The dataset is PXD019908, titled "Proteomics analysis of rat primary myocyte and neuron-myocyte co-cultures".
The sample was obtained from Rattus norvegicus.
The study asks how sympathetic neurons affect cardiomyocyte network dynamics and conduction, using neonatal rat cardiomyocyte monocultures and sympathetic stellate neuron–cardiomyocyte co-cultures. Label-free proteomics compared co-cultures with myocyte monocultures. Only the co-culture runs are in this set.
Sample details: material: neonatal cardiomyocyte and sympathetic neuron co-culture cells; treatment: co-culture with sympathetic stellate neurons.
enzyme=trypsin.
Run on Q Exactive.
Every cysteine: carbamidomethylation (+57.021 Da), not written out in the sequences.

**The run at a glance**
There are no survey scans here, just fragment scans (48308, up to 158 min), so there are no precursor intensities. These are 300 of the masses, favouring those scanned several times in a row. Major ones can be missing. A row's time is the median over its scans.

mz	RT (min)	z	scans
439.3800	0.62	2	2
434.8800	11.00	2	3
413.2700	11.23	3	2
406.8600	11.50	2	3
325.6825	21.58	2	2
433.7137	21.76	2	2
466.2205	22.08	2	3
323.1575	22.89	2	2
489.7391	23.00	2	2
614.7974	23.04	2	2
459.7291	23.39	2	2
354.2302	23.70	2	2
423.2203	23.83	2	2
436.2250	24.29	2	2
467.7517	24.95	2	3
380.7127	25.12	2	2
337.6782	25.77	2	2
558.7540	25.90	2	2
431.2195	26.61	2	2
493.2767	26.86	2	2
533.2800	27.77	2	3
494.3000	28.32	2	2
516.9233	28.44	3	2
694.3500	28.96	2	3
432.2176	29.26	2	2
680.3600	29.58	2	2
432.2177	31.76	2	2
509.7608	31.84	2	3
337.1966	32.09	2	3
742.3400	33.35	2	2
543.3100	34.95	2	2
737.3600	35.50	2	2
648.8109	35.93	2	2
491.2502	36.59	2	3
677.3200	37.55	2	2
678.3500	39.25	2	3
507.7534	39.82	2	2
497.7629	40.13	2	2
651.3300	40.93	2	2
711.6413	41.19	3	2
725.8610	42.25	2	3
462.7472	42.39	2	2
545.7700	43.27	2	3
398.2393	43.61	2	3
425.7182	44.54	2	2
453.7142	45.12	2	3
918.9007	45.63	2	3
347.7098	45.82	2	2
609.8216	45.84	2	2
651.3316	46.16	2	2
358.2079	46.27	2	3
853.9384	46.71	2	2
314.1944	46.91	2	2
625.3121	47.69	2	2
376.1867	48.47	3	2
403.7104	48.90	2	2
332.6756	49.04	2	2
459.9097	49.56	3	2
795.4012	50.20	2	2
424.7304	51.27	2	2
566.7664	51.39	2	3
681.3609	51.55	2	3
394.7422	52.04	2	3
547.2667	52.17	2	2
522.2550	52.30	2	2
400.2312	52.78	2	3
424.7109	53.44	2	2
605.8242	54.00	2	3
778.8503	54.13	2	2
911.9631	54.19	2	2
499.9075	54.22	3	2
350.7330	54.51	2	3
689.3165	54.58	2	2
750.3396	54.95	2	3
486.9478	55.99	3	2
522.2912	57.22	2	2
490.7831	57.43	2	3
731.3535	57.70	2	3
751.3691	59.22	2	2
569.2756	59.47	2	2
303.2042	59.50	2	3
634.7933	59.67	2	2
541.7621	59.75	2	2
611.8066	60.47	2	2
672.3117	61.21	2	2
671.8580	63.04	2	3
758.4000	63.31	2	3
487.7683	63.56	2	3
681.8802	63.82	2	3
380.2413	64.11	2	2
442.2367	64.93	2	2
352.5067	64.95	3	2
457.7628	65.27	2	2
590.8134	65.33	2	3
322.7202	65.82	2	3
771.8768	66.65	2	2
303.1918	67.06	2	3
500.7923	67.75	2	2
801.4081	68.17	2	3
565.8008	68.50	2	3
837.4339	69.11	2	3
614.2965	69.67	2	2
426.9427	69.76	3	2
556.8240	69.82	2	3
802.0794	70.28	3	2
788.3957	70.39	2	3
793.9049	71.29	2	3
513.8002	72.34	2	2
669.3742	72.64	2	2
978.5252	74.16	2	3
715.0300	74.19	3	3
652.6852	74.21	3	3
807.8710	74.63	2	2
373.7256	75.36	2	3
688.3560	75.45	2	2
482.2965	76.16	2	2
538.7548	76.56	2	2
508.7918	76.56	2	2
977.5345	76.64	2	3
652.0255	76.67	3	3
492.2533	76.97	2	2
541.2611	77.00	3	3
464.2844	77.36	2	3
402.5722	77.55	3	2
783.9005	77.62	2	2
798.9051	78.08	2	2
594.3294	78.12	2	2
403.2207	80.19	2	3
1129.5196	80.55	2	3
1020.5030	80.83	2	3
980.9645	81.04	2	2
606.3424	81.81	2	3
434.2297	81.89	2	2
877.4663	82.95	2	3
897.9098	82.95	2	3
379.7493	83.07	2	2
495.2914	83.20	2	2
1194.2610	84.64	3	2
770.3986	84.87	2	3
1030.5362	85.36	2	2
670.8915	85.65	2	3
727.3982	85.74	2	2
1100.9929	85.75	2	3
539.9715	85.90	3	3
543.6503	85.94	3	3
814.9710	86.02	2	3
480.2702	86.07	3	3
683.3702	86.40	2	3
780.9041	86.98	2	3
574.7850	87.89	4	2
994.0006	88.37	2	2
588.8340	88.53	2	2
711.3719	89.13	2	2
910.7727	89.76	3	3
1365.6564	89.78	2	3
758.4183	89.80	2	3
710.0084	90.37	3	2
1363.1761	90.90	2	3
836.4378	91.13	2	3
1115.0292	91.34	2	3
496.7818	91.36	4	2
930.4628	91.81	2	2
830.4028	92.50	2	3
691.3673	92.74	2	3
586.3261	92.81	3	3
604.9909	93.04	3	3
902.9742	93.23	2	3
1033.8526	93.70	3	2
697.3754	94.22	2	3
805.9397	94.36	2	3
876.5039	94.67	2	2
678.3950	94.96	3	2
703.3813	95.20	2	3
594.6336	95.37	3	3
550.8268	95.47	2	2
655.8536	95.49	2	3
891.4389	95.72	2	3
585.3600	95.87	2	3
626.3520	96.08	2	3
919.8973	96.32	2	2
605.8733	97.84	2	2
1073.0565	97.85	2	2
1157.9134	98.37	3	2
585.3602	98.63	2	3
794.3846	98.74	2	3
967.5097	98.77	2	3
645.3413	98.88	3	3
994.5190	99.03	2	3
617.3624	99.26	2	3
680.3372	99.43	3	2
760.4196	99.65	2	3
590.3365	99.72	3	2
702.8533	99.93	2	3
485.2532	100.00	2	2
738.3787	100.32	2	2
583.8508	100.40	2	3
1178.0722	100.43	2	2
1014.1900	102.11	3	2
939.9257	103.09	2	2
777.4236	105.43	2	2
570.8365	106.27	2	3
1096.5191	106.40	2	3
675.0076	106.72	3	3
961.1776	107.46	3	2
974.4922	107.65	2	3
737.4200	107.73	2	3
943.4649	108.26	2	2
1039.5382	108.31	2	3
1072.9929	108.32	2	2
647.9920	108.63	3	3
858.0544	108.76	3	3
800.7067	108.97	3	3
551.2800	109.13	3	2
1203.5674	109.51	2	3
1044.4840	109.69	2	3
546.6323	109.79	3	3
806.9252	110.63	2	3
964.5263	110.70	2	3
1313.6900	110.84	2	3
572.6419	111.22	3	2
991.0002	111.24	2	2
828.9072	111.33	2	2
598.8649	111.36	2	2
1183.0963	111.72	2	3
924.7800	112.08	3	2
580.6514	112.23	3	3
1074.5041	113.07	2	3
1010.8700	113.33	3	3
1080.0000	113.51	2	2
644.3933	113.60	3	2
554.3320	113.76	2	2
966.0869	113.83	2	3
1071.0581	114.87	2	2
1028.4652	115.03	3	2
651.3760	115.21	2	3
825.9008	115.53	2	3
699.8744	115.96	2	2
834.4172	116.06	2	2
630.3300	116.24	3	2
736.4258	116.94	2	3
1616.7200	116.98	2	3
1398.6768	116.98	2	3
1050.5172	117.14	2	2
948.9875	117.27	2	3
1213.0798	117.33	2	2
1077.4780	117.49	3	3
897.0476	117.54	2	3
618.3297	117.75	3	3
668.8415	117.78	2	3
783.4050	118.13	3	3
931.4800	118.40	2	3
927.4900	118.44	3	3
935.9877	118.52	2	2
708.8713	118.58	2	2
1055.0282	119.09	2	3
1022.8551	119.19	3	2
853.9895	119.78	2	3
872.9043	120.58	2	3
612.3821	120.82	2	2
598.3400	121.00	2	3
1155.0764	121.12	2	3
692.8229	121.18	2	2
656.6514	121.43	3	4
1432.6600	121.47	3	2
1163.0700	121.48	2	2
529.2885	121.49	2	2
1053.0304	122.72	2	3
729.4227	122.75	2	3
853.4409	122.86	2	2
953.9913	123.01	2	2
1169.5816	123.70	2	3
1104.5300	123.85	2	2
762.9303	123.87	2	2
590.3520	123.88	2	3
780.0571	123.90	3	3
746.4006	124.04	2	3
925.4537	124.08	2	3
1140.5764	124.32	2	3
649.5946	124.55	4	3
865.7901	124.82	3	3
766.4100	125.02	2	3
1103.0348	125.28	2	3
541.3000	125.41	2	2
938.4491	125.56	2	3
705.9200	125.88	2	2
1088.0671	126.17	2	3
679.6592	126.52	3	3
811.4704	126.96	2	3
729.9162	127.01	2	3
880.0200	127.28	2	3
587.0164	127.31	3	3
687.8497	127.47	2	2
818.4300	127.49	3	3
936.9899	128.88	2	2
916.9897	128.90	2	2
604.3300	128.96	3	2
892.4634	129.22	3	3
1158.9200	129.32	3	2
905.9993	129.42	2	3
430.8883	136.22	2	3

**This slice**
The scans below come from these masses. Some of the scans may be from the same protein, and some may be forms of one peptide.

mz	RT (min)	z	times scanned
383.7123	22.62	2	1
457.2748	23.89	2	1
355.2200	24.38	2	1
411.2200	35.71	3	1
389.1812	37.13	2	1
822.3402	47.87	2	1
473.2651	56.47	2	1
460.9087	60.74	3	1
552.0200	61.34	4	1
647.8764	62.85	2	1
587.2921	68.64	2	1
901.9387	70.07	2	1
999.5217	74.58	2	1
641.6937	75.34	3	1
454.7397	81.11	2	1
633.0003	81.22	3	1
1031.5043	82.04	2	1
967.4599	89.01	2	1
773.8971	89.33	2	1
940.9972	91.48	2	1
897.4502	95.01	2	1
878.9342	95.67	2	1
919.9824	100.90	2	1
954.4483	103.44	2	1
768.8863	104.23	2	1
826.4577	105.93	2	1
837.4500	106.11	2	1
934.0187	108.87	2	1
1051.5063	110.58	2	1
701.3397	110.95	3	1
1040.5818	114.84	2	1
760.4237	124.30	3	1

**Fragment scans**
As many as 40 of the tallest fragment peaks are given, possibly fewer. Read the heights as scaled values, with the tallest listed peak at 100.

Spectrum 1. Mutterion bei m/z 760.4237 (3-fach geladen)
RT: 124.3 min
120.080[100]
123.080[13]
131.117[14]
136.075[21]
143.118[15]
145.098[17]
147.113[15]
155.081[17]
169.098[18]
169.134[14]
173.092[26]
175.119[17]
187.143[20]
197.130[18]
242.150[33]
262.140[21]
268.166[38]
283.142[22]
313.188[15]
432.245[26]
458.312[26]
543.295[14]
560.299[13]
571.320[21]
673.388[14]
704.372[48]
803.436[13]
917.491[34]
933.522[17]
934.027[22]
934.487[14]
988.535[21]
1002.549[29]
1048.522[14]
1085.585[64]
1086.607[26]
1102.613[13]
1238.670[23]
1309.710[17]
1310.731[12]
Interpretation: ATLQAASLTLAHVSELLQGIDK 90%
Annotated peaks: 145.098 -> a2; 147.113 -> y1; 155.081 -> b2-H2O; 173.092 -> b2; 262.140 -> y2; 268.166 -> b3-H2O; 313.188 -> internal LQA; 432.245 -> y4; 560.299 -> y5; 673.388 -> y6; 933.522 -> y18++; 934.027 -> y18++ 13C; 988.535 -> y19-H2O++; 1002.549 -> y9; 1238.670 -> y11; 1309.710 -> y12

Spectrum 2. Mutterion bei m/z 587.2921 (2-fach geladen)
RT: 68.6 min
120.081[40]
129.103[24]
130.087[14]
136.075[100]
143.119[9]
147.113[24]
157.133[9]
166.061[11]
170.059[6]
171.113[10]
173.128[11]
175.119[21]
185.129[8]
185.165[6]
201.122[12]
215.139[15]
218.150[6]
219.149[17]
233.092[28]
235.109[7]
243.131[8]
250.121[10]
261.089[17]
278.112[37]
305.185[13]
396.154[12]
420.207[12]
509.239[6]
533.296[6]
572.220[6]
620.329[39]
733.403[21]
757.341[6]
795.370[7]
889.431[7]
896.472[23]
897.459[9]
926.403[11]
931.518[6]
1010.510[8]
Interpretation: YNYLSLDSAK 99%
Annotated peaks: 129.103 -> y1-H2O; 130.087 -> y1-NH3; 136.075 -> imm(Y); 147.113 -> y1; 201.122 -> y2-NH3; 218.150 -> y2; 250.121 -> a2; 261.089 -> b2-NH3; 278.112 -> b2; 305.185 -> y3; 420.207 -> y4; 533.296 -> y5; 620.329 -> y6; 733.403 -> y7; 896.472 -> y8; 1010.510 -> y9

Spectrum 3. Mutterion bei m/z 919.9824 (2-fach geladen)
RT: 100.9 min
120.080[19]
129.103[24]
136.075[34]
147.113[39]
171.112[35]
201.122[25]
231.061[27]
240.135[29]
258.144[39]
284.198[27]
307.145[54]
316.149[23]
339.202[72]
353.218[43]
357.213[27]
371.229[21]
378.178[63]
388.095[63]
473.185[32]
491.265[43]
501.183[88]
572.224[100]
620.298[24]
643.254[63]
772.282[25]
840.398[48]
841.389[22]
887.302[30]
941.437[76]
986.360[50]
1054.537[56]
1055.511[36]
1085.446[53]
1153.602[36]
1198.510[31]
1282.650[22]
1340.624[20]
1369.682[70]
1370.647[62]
Interpretation: IGLSVSEVITGYEIACK 99%
Annotated peaks: 129.103 -> y1-H2O; 136.075 -> imm(Y); 147.113 -> y1; 171.112 -> b2; 201.122 -> internal LS; 240.135 -> internal GLS-H2O; 258.144 -> internal GLS; 284.198 -> b3; 307.145 -> y2; 316.149 -> internal VSE; 353.218 -> b4-H2O; 357.213 -> internal GLSV; 371.229 -> b4; 378.178 -> y3; 491.265 -> y4; 620.298 -> y5; 840.398 -> y7; 941.437 -> y8; 1054.537 -> y9; 1153.602 -> y10; 1282.650 -> y11; 1369.682 -> y12

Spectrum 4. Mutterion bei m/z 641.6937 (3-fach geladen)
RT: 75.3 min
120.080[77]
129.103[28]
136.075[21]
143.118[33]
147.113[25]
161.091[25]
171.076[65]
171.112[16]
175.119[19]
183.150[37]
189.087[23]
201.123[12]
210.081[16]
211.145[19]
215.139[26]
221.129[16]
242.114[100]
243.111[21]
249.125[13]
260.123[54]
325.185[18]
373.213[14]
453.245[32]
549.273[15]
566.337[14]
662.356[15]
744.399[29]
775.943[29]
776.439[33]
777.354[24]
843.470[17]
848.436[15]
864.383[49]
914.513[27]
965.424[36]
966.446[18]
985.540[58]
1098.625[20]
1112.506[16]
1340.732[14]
Interpretation: TSALPINQIAAVSQRPEK 99%
Annotated peaks: 129.103 -> y1-H2O; 143.118 -> internal AV-CO; 147.113 -> y1; 161.091 -> a2; 171.076 -> b2-H2O; 171.112 -> internal AV; 183.150 -> internal LP-CO; 189.087 -> b2; 211.145 -> internal LP; 242.114 -> b3-H2O; 243.111 -> internal NQ; 260.123 -> b3; 325.185 -> internal PIN; 373.213 -> b4; 453.245 -> internal PINQ; 662.356 -> y12-NH3++; 744.399 -> y6; 775.943 -> b15++; 776.439 -> b15++ 13C; 843.470 -> y7; 914.513 -> y8; 985.540 -> y9; 1098.625 -> y10; 1340.732 -> y12

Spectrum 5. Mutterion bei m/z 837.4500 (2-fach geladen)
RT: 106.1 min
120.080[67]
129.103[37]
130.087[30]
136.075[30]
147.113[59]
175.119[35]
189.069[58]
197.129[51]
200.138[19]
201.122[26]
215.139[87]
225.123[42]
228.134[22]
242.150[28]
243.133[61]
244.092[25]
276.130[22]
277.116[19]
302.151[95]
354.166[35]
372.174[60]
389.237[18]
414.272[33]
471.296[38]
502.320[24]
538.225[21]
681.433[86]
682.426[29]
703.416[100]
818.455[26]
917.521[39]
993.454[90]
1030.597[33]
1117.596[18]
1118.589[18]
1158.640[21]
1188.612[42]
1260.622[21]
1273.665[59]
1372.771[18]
Interpretation: MGLVDQLVDPLGPGIK with a sodium ion in place of a proton (+21.982 Da) (unlocalised) 90%
Annotated peaks: 129.103 -> y1-H2O; 130.087 -> y1-NH3; 147.113 -> y1; 189.069 -> b2; 242.150 -> internal QL; 244.092 -> internal DQ; 302.151 -> b3; 414.272 -> y4; 471.296 -> y5; 681.433 -> y7; 818.455 -> y8; 917.521 -> y9; 993.454 -> b9; 1030.597 -> y10; 1158.640 -> y11; 1260.622 -> b12; 1273.665 -> y12; 1372.771 -> y13

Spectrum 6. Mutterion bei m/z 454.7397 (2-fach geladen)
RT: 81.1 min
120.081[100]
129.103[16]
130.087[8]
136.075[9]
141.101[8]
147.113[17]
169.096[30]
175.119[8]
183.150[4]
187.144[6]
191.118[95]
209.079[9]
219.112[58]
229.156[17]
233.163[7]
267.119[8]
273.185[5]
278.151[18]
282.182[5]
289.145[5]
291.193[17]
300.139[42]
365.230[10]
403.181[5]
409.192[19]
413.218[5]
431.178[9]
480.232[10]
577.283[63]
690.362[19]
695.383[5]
Interpretation: AFLPAMMK 99%
Annotated peaks: 120.081 -> imm(F); 129.103 -> y1-H2O; 130.087 -> y1-NH3; 141.101 -> internal PA-CO; 147.113 -> y1; 169.096 -> internal PA; 191.118 -> a2; 219.112 -> b2; 278.151 -> y2; 282.182 -> internal LPA; 289.145 -> y5++; 300.139 -> internal PAM; 409.192 -> y3; 413.218 -> internal LPAM; 431.178 -> internal PAMM; 480.232 -> y4; 577.283 -> y5; 690.362 -> y6

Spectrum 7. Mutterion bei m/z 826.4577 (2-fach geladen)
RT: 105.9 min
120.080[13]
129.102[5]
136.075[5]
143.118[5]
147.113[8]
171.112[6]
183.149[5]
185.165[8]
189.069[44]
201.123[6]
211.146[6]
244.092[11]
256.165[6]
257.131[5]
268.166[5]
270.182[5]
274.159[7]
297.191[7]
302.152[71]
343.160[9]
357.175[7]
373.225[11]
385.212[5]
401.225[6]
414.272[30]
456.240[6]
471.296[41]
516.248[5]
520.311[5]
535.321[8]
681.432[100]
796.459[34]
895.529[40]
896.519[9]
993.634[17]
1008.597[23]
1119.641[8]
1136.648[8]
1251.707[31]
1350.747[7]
Against scan 5, this peptide measures about 21.98 Da lighter. Recurring here: that scan's b2, b3, y1, y4, y5 and y7. Shifted by that mass: that scan's y8 to 796.459, y9 to 895.529, y10 to 1008.597, y11 to 1136.648, y12 to 1251.707.
Interpretation: MGLVDQLVDPLGPGIK 99%
Annotated peaks: 129.102 -> y1-H2O; 143.118 -> internal GL-CO; 147.113 -> y1; 171.112 -> internal GL; 183.149 -> internal PL-CO; 189.069 -> b2; 211.146 -> internal PL; 244.092 -> internal DQ; 268.166 -> internal PLG; 270.182 -> internal GLV; 274.159 -> a3; 302.152 -> b3; 343.160 -> internal VDQ; 357.175 -> internal DQL; 373.225 -> a4; 385.212 -> internal GLVD; 401.225 -> b4; 414.272 -> y4; 471.296 -> y5; 516.248 -> b5; 535.321 -> internal PLGPGI; 681.432 -> y7; 796.459 -> y8; 895.529 -> y9; 1008.597 -> y10; 1119.641 -> y11-NH3; 1136.648 -> y11; 1251.707 -> y12; 1350.747 -> y13

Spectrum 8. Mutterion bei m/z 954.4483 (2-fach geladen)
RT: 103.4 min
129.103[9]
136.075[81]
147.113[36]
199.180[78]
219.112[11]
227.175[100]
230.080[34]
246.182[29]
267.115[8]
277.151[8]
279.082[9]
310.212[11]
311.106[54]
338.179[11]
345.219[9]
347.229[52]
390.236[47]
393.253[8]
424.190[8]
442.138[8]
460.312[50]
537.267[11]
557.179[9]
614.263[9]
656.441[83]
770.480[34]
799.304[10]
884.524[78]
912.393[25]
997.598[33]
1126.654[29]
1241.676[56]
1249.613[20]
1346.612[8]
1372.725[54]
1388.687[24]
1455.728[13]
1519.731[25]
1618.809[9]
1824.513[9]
Interpretation: no peptide assigned

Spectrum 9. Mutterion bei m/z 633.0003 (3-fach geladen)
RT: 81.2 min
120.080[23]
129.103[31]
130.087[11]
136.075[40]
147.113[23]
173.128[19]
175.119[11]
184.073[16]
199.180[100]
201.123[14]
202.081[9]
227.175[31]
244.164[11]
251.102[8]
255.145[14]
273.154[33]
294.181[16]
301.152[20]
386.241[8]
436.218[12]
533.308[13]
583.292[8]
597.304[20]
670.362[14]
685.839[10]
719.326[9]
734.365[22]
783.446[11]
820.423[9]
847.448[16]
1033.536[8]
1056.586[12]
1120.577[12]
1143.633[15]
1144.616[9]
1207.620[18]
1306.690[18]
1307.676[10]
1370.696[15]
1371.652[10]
Interpretation: ILGSGVYSSSVLHGM(+15.99)VFK 99%
Annotated peaks: 120.080 -> imm(F); 129.103 -> y1-H2O; 130.087 -> y1-NH3; 136.075 -> imm(Y); 147.113 -> y1; 184.073 -> internal GSG-H2O; 199.180 -> a2; 202.081 -> internal GSG; 227.175 -> b2; 251.102 -> internal YS; 294.181 -> y2; 301.152 -> internal GSGV; 533.308 -> y5-CH4SO; 597.304 -> y5; 670.362 -> b14-H2O++; 685.839 -> y12++; 734.365 -> y6; 783.446 -> y7-CH4SO; 847.448 -> y7; 1033.536 -> y9; 1056.586 -> y10-CH4SO; 1120.577 -> y10; 1207.620 -> y11

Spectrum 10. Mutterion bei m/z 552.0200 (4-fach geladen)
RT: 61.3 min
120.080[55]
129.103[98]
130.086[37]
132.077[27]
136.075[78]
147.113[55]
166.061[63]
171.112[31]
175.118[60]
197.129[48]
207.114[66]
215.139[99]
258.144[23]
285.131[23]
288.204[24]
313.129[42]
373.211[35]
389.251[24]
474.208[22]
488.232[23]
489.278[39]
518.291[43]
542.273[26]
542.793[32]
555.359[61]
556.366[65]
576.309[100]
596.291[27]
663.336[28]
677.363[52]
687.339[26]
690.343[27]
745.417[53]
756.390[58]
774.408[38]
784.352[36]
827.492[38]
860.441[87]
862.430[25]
Interpretation: SFFHQHYLGGQEPTSSNIR 90%
Annotated peaks: 120.080 -> imm(F); 136.075 -> imm(Y); 175.118 -> y1; 207.114 -> a2; 288.204 -> y2; 474.208 -> b7++; 489.278 -> y4; 542.273 -> internal QHYL; 576.309 -> y5; 677.363 -> y6; 756.390 -> y7-H2O; 774.408 -> y7; 784.352 -> b6

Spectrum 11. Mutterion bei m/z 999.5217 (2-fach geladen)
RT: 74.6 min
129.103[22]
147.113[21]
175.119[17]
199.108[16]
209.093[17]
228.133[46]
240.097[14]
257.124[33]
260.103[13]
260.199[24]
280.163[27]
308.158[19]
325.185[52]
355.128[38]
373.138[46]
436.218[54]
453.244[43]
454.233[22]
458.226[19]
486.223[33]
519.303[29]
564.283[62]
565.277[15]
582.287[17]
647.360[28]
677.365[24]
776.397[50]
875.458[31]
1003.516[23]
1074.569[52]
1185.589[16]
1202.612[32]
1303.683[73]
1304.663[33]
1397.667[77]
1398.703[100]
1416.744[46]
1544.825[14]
Interpretation: EPVQQLTQAQVEQMQLK 99%
Annotated peaks: 129.103 -> y1-H2O; 147.113 -> y1; 199.108 -> a2; 209.093 -> b2-H2O; 228.133 -> internal VQ; 257.124 -> internal QQ; 260.199 -> y2; 308.158 -> b3-H2O; 436.218 -> b4-H2O; 453.244 -> internal PVQQ; 454.233 -> b4; 519.303 -> y4; 564.283 -> b5-H2O; 582.287 -> b5; 647.360 -> y5; 677.365 -> b6-H2O; 776.397 -> y6; 875.458 -> y7; 1003.516 -> y8; 1074.569 -> y9; 1185.589 -> y10-NH3; 1202.612 -> y10; 1303.683 -> y11; 1416.744 -> y12; 1544.825 -> y13

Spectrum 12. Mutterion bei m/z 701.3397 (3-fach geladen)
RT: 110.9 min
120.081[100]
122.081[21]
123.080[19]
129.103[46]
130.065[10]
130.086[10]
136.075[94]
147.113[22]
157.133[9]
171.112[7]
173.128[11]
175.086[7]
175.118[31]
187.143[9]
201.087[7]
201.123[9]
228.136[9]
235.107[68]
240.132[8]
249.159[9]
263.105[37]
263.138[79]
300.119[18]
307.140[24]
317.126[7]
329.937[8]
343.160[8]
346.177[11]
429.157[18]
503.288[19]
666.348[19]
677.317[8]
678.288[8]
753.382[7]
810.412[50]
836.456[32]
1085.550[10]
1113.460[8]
Interpretation: FDCGVVIAADMLGSYGSLAR 90%
Annotated peaks: 120.081 -> imm(F); 136.075 -> imm(Y); 171.112 -> internal LG; 173.128 -> internal SL-CO; 175.118 -> y1; 201.123 -> internal SL; 235.107 -> a2; 263.105 -> b2; 317.126 -> internal CGV; 503.288 -> y5; 666.348 -> y6; 678.288 -> b6; 753.382 -> y7; 810.412 -> y8

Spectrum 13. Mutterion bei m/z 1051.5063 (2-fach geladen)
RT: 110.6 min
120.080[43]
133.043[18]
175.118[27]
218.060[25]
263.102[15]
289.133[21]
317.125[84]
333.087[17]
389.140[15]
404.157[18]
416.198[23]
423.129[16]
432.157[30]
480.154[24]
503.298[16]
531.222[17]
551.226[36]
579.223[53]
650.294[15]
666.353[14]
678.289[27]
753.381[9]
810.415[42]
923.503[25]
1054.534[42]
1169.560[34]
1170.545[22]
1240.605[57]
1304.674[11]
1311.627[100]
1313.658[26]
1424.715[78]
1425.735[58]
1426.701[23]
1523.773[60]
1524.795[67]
Same neutral mass as scan 12, in a different charge state and at about the same time. Recurring here: scan 12's b2, b6, y1, y5, y6, y7 and y8.
Interpretation: FDCGVVIAADMLGSYGSLAR 99%
Annotated peaks: 120.080 -> imm(F); 133.043 -> imm(C(cam)); 175.118 -> y1; 218.060 -> internal CG; 263.102 -> b2; 317.125 -> internal CGV; 333.087 -> internal DCG; 416.198 -> internal CGVV; 423.129 -> b3; 480.154 -> b4; 503.298 -> y5; 551.226 -> a5; 579.223 -> b5; 650.294 -> a6; 666.353 -> y6; 678.289 -> b6; 753.381 -> y7; 810.415 -> y8; 923.503 -> y9; 1054.534 -> y10; 1169.560 -> y11; 1240.605 -> y12; 1311.627 -> y13; 1424.715 -> y14; 1523.773 -> y15

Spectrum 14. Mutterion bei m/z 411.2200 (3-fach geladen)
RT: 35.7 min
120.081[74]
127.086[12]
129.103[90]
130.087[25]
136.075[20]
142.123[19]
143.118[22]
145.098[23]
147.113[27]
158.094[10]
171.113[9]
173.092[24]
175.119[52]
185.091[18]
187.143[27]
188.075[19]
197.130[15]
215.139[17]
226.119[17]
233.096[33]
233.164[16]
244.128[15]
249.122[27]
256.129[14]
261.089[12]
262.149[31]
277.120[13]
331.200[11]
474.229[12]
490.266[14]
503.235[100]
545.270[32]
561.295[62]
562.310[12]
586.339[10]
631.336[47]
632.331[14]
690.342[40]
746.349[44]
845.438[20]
Interpretation: LTTAVDKPCAR 99%
Annotated peaks: 158.094 -> y1-NH3; 175.119 -> y1; 187.143 -> a2; 197.130 -> b2-H2O; 215.139 -> b2; 503.235 -> y4; 631.336 -> y5; 746.349 -> y6; 845.438 -> y7

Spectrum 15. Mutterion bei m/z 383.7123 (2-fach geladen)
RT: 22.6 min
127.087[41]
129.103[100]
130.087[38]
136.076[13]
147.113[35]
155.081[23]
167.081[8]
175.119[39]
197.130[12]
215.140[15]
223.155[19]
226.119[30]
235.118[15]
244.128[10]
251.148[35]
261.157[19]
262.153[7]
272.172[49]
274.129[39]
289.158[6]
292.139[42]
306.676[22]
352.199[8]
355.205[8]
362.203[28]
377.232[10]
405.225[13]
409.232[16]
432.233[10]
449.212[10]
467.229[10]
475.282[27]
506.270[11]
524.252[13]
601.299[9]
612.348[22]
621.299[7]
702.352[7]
Interpretation: GPHLTNK 99%
Annotated peaks: 127.087 -> a2; 129.103 -> y1-H2O; 130.087 -> y1-NH3; 147.113 -> y1; 155.081 -> b2; 197.130 -> internal LT-H2O; 215.140 -> internal LT; 223.155 -> internal HL-CO; 235.118 -> internal PH; 244.128 -> y2-NH3; 251.148 -> internal HL; 261.157 -> y2; 274.129 -> b3-H2O; 292.139 -> b3; 306.676 -> y5++; 352.199 -> internal HLT; 355.205 -> y6++; 362.203 -> y3; 377.232 -> a4; 405.225 -> b4; 475.282 -> y4; 506.270 -> b5; 612.348 -> y5

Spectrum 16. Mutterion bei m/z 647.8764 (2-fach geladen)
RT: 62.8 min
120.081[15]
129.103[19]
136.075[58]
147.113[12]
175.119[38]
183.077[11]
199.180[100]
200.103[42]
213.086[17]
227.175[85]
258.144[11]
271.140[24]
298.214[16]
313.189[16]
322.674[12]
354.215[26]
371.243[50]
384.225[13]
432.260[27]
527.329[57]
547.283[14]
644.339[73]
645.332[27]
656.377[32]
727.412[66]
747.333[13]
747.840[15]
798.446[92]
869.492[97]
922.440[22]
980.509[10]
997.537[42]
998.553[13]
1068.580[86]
Interpretation: ILAQAAAEGVPVR 99%
Annotated peaks: 175.119 -> y1; 199.180 -> a2; 200.103 -> internal AQ; 227.175 -> b2; 271.140 -> internal AQA; 298.214 -> b3; 313.189 -> internal LAQ; 354.215 -> y3-NH3; 371.243 -> y3; 384.225 -> internal LAQA; 527.329 -> y5; 656.377 -> y6; 727.412 -> y7; 798.446 -> y8; 869.492 -> y9; 980.509 -> y10-NH3; 997.537 -> y10; 1068.580 -> y11

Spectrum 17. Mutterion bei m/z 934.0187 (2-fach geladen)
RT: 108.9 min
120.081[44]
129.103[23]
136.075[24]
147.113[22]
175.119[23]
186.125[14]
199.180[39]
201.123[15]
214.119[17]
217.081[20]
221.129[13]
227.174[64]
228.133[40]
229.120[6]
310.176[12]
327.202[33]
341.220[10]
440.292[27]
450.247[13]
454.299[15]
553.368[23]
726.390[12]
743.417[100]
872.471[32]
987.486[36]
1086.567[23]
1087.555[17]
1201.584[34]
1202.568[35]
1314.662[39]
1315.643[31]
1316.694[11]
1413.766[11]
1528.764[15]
Interpretation: IIINVLDVDEPPVFQR 99%
Annotated peaks: 120.081 -> imm(F); 175.119 -> y1; 186.125 -> internal NV-CO; 199.180 -> a2; 201.123 -> internal LD-CO; 214.119 -> internal NV; 227.174 -> b2; 228.133 -> internal IN; 229.120 -> internal LD; 327.202 -> internal INV; 341.220 -> internal IIN; 450.247 -> y3; 454.299 -> b4; 553.368 -> b5; 726.390 -> y6-NH3; 743.417 -> y6; 872.471 -> y7; 987.486 -> y8; 1086.567 -> y9; 1201.584 -> y10; 1314.662 -> y11

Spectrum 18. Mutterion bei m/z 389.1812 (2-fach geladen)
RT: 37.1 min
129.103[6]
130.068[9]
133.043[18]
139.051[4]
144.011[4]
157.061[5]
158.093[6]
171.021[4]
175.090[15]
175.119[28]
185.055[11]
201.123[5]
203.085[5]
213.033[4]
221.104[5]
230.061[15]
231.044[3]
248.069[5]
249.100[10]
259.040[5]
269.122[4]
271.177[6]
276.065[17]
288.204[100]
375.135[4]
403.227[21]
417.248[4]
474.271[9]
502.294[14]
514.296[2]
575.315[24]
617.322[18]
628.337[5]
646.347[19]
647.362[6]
Interpretation: MGDGELR 95%
Annotated peaks: 158.093 -> y1-NH3; 175.119 -> y1; 271.177 -> y2-NH3; 288.204 -> y2; 417.248 -> y3; 474.271 -> y4

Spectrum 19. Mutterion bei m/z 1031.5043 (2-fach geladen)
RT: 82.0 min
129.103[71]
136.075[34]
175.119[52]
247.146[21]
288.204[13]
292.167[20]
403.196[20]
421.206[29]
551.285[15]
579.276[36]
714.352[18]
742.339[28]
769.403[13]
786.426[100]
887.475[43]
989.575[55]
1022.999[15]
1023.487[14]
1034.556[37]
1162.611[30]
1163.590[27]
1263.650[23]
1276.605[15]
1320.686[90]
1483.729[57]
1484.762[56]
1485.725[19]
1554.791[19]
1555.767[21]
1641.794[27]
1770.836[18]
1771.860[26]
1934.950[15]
Interpretation: KYESAYGTQFTPCQLLR 99%
Annotated peaks: 136.075 -> imm(Y); 175.119 -> y1; 288.204 -> y2; 292.167 -> b2; 403.196 -> b3-H2O; 421.206 -> b3; 551.285 -> a5; 579.276 -> b5; 742.339 -> b6; 769.403 -> y6-NH3; 786.426 -> y6; 887.475 -> y7; 1022.999 -> parent-NH3++; 1034.556 -> y8; 1162.611 -> y9; 1263.650 -> y10; 1276.605 -> b11; 1320.686 -> y11; 1483.729 -> y12; 1554.791 -> y13; 1641.794 -> y14; 1770.836 -> y15

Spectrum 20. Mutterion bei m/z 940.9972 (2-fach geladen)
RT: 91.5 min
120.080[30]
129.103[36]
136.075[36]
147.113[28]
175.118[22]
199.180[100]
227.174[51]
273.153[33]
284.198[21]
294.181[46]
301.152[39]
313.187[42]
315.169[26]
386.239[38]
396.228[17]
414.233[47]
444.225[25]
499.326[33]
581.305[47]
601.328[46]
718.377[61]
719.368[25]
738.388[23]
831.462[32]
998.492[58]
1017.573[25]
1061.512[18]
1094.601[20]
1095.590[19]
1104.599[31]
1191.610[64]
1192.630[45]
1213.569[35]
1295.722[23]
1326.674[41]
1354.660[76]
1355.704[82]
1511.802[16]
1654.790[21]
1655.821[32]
Against scan 9, the neutral mass is about 16.00 Da lighter. Recurring here: scan 9's b2, y1 and y2. Shifted by that mass: scan 9's y5 to 581.305, y6 to 718.377, y7 to 831.462, y10 to 1104.599, y11 to 1191.610.
Interpretation: ILGSGVYSSSVLHGMVFK 99%
Annotated peaks: 120.080 -> imm(F); 129.103 -> y1-H2O; 136.075 -> imm(Y); 147.113 -> y1; 199.180 -> a2; 227.174 -> b2; 284.198 -> b3; 294.181 -> y2; 301.152 -> internal GSGV; 315.169 -> internal LGSG; 581.305 -> y5; 718.377 -> y6; 831.462 -> y7; 1017.573 -> y9; 1104.599 -> y10; 1191.610 -> y11; 1354.660 -> y12

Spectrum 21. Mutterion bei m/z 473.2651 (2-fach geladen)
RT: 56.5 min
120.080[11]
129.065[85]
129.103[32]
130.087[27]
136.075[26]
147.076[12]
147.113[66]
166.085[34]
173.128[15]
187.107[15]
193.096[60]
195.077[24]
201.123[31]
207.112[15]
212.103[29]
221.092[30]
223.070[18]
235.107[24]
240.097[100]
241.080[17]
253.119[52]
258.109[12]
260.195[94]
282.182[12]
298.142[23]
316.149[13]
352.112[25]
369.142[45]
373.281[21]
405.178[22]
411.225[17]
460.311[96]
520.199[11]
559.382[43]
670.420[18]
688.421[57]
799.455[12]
Interpretation: EQEVSILK 99%
Annotated peaks: 129.103 -> y1-H2O; 130.087 -> y1-NH3; 147.113 -> y1; 173.128 -> internal SI-CO; 187.107 -> internal VS; 201.123 -> internal SI; 240.097 -> b2-H2O; 241.080 -> b2-NH3; 258.109 -> b2; 260.195 -> y2; 298.142 -> internal EVS-H2O; 316.149 -> internal EVS; 369.142 -> b3-H2O; 373.281 -> y3; 460.311 -> y4; 559.382 -> y5; 670.420 -> y6-H2O; 688.421 -> y6; 799.455 -> y7-NH3

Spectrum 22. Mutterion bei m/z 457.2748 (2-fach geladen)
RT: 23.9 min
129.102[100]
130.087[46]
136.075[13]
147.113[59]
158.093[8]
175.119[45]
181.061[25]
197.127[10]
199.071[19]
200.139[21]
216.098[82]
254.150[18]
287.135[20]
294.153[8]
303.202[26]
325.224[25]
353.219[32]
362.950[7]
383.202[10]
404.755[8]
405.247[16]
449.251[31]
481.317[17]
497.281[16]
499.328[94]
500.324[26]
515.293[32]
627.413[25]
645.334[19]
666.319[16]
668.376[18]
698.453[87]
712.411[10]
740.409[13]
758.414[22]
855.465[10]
Interpretation: SQAKPVGVK 99%
Annotated peaks: 129.102 -> y1-H2O; 130.087 -> y1-NH3; 147.113 -> y1; 197.127 -> internal PV; 199.071 -> b2-NH3; 200.139 -> internal AK; 216.098 -> b2; 254.150 -> internal PVG; 287.135 -> b3; 303.202 -> y3; 325.224 -> internal KPV; 353.219 -> internal PVGV; 405.247 -> y8-NH3++; 499.328 -> y5; 627.413 -> y6; 668.376 -> b7; 698.453 -> y7

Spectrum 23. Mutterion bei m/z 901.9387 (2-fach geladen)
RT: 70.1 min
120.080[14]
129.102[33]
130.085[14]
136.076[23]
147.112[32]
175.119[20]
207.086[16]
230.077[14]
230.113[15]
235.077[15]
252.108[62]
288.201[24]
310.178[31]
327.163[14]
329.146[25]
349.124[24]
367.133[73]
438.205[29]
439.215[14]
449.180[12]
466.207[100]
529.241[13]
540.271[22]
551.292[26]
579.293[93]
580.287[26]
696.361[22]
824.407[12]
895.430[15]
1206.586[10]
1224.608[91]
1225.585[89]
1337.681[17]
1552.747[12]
Interpretation: HNDVIPTMAQGVTEYK 99%
Annotated peaks: 129.102 -> y1-H2O; 130.085 -> y1-NH3; 136.076 -> imm(Y); 147.112 -> y1; 230.077 -> internal ND; 252.108 -> b2; 310.178 -> y2; 329.146 -> internal NDV; 349.124 -> b3-H2O; 367.133 -> b3; 439.215 -> y3; 449.180 -> b4-NH3; 466.207 -> b4; 540.271 -> y4; 551.292 -> a5; 579.293 -> b5; 696.361 -> y6; 824.407 -> y7; 1206.586 -> y11-H2O; 1224.608 -> y11; 1337.681 -> y12

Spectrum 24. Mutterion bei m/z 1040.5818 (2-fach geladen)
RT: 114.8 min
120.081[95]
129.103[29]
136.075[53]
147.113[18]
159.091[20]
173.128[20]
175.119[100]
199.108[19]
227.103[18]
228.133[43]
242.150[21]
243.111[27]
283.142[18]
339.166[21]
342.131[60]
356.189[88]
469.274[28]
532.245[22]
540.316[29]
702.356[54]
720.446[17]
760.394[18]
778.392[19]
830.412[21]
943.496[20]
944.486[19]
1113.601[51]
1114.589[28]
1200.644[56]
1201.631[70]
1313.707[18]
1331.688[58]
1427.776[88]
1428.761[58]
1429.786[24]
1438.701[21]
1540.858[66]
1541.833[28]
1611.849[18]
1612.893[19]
Interpretation: LNQLAINLSGIIQGINQDR 99%
Annotated peaks: 175.119 -> y1; 228.133 -> b2; 242.150 -> internal QL; 243.111 -> internal NQ; 339.166 -> b3-NH3; 356.189 -> b3; 469.274 -> b4; 532.245 -> y4; 540.316 -> b5; 702.356 -> y6; 830.412 -> y7; 943.496 -> y8; 1113.601 -> y10; 1200.644 -> y11; 1313.707 -> y12; 1427.776 -> y13; 1540.858 -> y14

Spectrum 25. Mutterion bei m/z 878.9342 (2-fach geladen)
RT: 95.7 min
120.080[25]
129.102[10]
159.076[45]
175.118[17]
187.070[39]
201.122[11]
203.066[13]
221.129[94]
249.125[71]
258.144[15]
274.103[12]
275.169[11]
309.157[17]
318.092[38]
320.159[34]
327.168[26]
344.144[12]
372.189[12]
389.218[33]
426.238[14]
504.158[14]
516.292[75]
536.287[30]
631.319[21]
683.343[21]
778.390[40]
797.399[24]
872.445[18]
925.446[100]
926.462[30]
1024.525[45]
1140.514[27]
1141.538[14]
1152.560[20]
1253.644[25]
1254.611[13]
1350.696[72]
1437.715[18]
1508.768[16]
Interpretation: TFASPTQVFFDGANVR 99%
Annotated peaks: 120.080 -> imm(F); 159.076 -> internal AS; 175.118 -> y1; 221.129 -> a2; 249.125 -> b2; 309.157 -> internal PTQ-H2O; 320.159 -> b3; 327.168 -> internal PTQ; 426.238 -> internal PTQV; 516.292 -> y5; 631.319 -> y6; 778.390 -> y7; 925.446 -> y8; 1024.525 -> y9; 1152.560 -> y10; 1253.644 -> y11; 1350.696 -> y12; 1437.715 -> y13; 1508.768 -> y14

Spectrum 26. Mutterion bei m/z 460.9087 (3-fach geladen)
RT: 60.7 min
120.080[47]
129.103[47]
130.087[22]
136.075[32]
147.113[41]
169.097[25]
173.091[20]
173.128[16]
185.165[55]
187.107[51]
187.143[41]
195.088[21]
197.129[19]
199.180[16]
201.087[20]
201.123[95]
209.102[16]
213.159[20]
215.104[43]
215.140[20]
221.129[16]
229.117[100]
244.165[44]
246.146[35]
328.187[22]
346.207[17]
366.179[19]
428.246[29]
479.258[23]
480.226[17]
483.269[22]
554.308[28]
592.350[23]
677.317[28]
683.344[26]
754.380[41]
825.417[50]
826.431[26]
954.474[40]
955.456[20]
Interpretation: VDLVEAAEAHAQK 99%
Annotated peaks: 129.103 -> y1-H2O; 130.087 -> y1-NH3; 147.113 -> y1; 187.107 -> a2; 215.104 -> b2; 328.187 -> b3; 346.207 -> y3; 483.269 -> y4; 554.308 -> y5; 683.344 -> y6; 754.380 -> y7; 825.417 -> y8; 954.474 -> y9

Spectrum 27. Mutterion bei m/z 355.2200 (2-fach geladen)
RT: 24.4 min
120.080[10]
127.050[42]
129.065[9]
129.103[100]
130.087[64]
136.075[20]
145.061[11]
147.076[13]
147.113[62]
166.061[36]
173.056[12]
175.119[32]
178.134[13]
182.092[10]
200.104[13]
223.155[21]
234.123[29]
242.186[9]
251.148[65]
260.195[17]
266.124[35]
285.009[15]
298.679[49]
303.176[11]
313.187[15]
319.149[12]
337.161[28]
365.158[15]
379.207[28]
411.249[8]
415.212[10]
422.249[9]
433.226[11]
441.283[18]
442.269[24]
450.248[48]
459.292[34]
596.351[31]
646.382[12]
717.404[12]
Interpretation: AGHALIK 95%
Annotated peaks: 129.065 -> b2; 129.103 -> y1-H2O; 130.087 -> y1-NH3; 147.113 -> y1; 242.186 -> y2-H2O; 260.195 -> y2; 266.124 -> b3; 319.149 -> b4-H2O; 337.161 -> b4; 379.207 -> internal GHAL; 422.249 -> a5; 450.248 -> b5

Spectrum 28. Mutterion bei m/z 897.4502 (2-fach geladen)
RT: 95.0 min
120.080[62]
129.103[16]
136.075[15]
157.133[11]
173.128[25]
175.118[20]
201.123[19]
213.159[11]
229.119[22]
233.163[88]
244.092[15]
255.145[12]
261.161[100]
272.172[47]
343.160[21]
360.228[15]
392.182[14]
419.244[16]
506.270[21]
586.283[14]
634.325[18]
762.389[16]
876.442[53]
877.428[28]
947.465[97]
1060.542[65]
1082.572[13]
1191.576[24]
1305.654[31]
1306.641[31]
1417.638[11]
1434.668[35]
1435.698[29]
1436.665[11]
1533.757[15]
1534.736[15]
Interpretation: FLVENMLANQQSFPR 99%
Annotated peaks: 120.080 -> imm(F); 175.118 -> y1; 201.123 -> internal VE-CO; 213.159 -> internal LV; 229.119 -> internal VE; 233.163 -> a2; 244.092 -> internal EN; 255.145 -> y2-NH3; 261.161 -> b2; 272.172 -> y2; 343.160 -> internal VEN; 360.228 -> b3; 419.244 -> y3; 506.270 -> y4; 586.283 -> b5-NH3; 634.325 -> y5; 762.389 -> y6; 876.442 -> y7; 947.465 -> y8; 1060.542 -> y9; 1191.576 -> y10; 1305.654 -> y11; 1417.638 -> y12-NH3; 1434.668 -> y12; 1533.757 -> y13

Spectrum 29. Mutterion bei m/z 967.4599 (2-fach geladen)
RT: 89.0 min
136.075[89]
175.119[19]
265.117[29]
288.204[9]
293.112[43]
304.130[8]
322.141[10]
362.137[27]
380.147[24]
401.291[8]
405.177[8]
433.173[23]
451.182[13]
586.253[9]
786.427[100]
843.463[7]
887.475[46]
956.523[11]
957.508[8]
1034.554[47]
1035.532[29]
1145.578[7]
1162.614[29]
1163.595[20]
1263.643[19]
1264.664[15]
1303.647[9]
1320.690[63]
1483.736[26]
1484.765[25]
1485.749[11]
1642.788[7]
Relative to scan 19, the neutral mass is about 128.09 Da lighter. Shared peaks include that scan's y2, y6, y7, y8, y9, y10, y11 and y12. Moved by the same mass: scan 19's b3 to 293.112 (b2 here), b5 to 451.182 (b4 here).
Interpretation: YESAYGTQFTPCQLLR 99%
Annotated peaks: 136.075 -> imm(Y); 175.119 -> y1; 265.117 -> a2; 288.204 -> y2; 293.112 -> b2; 304.130 -> internal SAY-H2O; 322.141 -> internal SAY; 362.137 -> b3-H2O; 380.147 -> b3; 401.291 -> y3; 433.173 -> b4-H2O; 451.182 -> b4; 786.427 -> y6; 887.475 -> y7; 1034.554 -> y8; 1145.578 -> y9-NH3; 1162.614 -> y9; 1263.643 -> y10; 1303.647 -> y11-NH3; 1320.690 -> y11; 1483.736 -> y12

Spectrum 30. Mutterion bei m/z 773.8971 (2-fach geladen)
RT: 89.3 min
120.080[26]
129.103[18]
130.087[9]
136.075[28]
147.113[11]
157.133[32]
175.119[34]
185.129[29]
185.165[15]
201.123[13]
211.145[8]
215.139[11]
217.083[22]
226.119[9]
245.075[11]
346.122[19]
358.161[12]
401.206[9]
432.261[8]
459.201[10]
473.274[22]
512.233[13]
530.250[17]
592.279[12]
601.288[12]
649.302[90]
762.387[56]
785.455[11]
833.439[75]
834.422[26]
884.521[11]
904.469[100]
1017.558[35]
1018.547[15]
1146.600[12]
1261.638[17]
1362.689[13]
Interpretation: ALTDELAALGCTGVR 99%
Annotated peaks: 157.133 -> a2; 175.119 -> y1; 185.129 -> b2; 215.139 -> internal LT; 217.083 -> internal TD; 358.161 -> internal DEL; 401.206 -> b4; 432.261 -> y4; 512.233 -> b5-H2O; 530.250 -> b5; 592.279 -> y5; 649.302 -> y6; 762.387 -> y7; 833.439 -> y8; 904.469 -> y9; 1017.558 -> y10; 1146.600 -> y11; 1261.638 -> y12; 1362.689 -> y13

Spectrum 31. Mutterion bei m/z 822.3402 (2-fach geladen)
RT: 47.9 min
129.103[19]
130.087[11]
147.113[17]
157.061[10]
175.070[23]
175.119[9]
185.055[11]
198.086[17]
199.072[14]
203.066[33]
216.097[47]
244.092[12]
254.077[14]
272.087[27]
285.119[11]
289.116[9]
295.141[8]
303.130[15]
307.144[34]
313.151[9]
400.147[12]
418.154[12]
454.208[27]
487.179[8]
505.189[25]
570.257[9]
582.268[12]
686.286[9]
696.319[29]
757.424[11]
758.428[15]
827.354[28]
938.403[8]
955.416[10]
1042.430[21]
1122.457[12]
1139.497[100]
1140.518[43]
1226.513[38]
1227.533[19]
Interpretation: DSSQSPSQMNQFCK 99%
Annotated peaks: 129.103 -> y1-H2O; 130.087 -> y1-NH3; 147.113 -> y1; 175.070 -> a2; 185.055 -> b2-H2O; 198.086 -> internal SQ-H2O; 203.066 -> b2; 216.097 -> internal SQ; 272.087 -> b3-H2O; 285.119 -> internal SSQ-H2O; 295.141 -> internal QSP-H2O; 303.130 -> internal SSQ; 307.144 -> y2; 313.151 -> internal QSP; 400.147 -> b4-H2O; 418.154 -> b4; 454.208 -> y3; 487.179 -> b5-H2O; 505.189 -> b5; 570.257 -> y9++; 582.268 -> y4; 696.319 -> y5; 827.354 -> y6; 938.403 -> y7-NH3; 955.416 -> y7; 1042.430 -> y8; 1122.457 -> y9-NH3; 1139.497 -> y9; 1226.513 -> y10

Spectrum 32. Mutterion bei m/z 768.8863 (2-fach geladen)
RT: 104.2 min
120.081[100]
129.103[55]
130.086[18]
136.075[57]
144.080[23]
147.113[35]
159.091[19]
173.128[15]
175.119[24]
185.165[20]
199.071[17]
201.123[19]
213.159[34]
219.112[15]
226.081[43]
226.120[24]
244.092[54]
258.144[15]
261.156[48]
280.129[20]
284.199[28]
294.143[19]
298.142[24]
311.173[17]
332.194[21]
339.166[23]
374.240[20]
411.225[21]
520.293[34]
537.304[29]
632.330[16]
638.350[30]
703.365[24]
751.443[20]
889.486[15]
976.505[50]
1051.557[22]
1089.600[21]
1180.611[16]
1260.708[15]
Interpretation: ENLENWLTYLNK 99%
Annotated peaks: 129.103 -> y1-H2O; 130.086 -> y1-NH3; 136.075 -> imm(Y); 147.113 -> y1; 159.091 -> imm(W); 226.081 -> b2-H2O; 244.092 -> b2; 261.156 -> y2; 339.166 -> b3-H2O; 374.240 -> y3; 537.304 -> y4; 638.350 -> y5; 751.443 -> y6; 1051.557 -> y8; 1180.611 -> y9

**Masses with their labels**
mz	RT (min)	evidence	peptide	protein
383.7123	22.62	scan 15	GPHLTNK	Gnl3
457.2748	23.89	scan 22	SQAKPVGVK	Ahsa1
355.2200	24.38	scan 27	AGHALIK	Myo1b
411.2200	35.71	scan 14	LTTAVDKPCAR	Lama5
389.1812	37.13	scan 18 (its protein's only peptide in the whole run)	MGDGELR	LRRGT00197 (F7F2Z6) (rests on one peptide)
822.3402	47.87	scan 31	DSSQSPSQMNQFCK	Rab32
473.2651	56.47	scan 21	EQEVSILK	Myh9
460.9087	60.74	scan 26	VDLVEAAEAHAQK	Lama5
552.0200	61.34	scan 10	SFFHQHYLGGQEPTSSNIR	Bag6
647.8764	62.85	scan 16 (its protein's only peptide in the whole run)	ILAQAAAEGVPVR	Yif1b (rests on one peptide)
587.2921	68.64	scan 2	YNYLSLDSAK	Myo1b
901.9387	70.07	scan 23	HNDVIPTMAQGVTEYK	Pdk1
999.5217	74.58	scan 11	EPVQQLTQAQVEQMQLK	Srm
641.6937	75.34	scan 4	TSALPINQIAAVSQRPEK	Hadha
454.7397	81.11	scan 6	AFLPAMMK	Hsd17b11
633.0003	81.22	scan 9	ILGSGVYSSSVLHGM(+15.99)VFK	Cct8
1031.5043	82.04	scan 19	KYESAYGTQFTPCQLLR	Hadha
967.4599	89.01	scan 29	YESAYGTQFTPCQLLR	Hadha
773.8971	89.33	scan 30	ALTDELAALGCTGVR	Hsd17b11
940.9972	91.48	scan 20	ILGSGVYSSSVLHGMVFK	Cct8
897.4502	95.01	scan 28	FLVENMLANQQSFPR	Rab32
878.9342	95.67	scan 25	TFASPTQVFFDGANVR	Atp5f1d
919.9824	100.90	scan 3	IGLSVSEVITGYEIACK	Cct8
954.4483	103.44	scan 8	not assigned	-
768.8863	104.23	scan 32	ENLENWLTYLNK	Gnl3
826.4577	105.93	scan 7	MGLVDQLVDPLGPGIK	Hadha
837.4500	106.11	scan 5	MGLVDQLVDPLGPGIK, carrying a sodium ion in place of a proton (+21.982 Da) at an undetermined site	Hadha
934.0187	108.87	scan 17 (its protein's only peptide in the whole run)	IIINVLDVDEPPVFQR	Cdh5 (rests on one peptide)
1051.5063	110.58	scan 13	FDCGVVIAADMLGSYGSLAR	Psmb4
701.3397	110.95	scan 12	FDCGVVIAADMLGSYGSLAR	Psmb4
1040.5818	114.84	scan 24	LNQLAINLSGIIQGINQDR	Lama5
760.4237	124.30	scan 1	ATLQAASLTLAHVSELLQGIDK	Lama5

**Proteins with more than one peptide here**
- Scans 1, 14, 24 and 26: 4 peptides of Laminin subunit alpha-5 (Lama5, F1MAN8). These scans cover residues 2426-2447, 2480-2511 and 2921-2931 of its 3713 residues.
- Scans 2 and 27: 2 peptides of Unconventional myosin-Ib (Myo1b, Q05096). These scans cover residues 232-241 and 545-551 of its 1136 residues.
- Scans 3, 9 and 20: 2 peptides of T-complex protein 1 subunit theta (Cct8, D4ACB8). These scans cover residues 121-137 and 207-224 of its 548 residues.
- Scans 4, 5, 7, 19 and 29: 4 peptides of Trifunctional enzyme subunit alpha, mitochondrial (Hadha, Q64428). These scans cover residues 215-230, 476-493 and 735-751 of its 763 residues.
- Scans 6 and 30: 2 peptides of Estradiol 17-beta-dehydrogenase 11 (Hsd17b11, Q6AYS8). These scans cover residues 154-161 and 198-212 of its 298 residues.
- Scans 15 and 32: 2 peptides of Guanine nucleotide-binding protein-like 3 (Gnl3, Q811S9). These scans cover residues 184-195 and 440-446 of its 538 residues.
- Scans 28 and 31: 2 peptides of Ras-related protein Rab (Rab32, A0ABK0LDU5). These scans cover residues 148-161 and 185-199 of its 223 residues.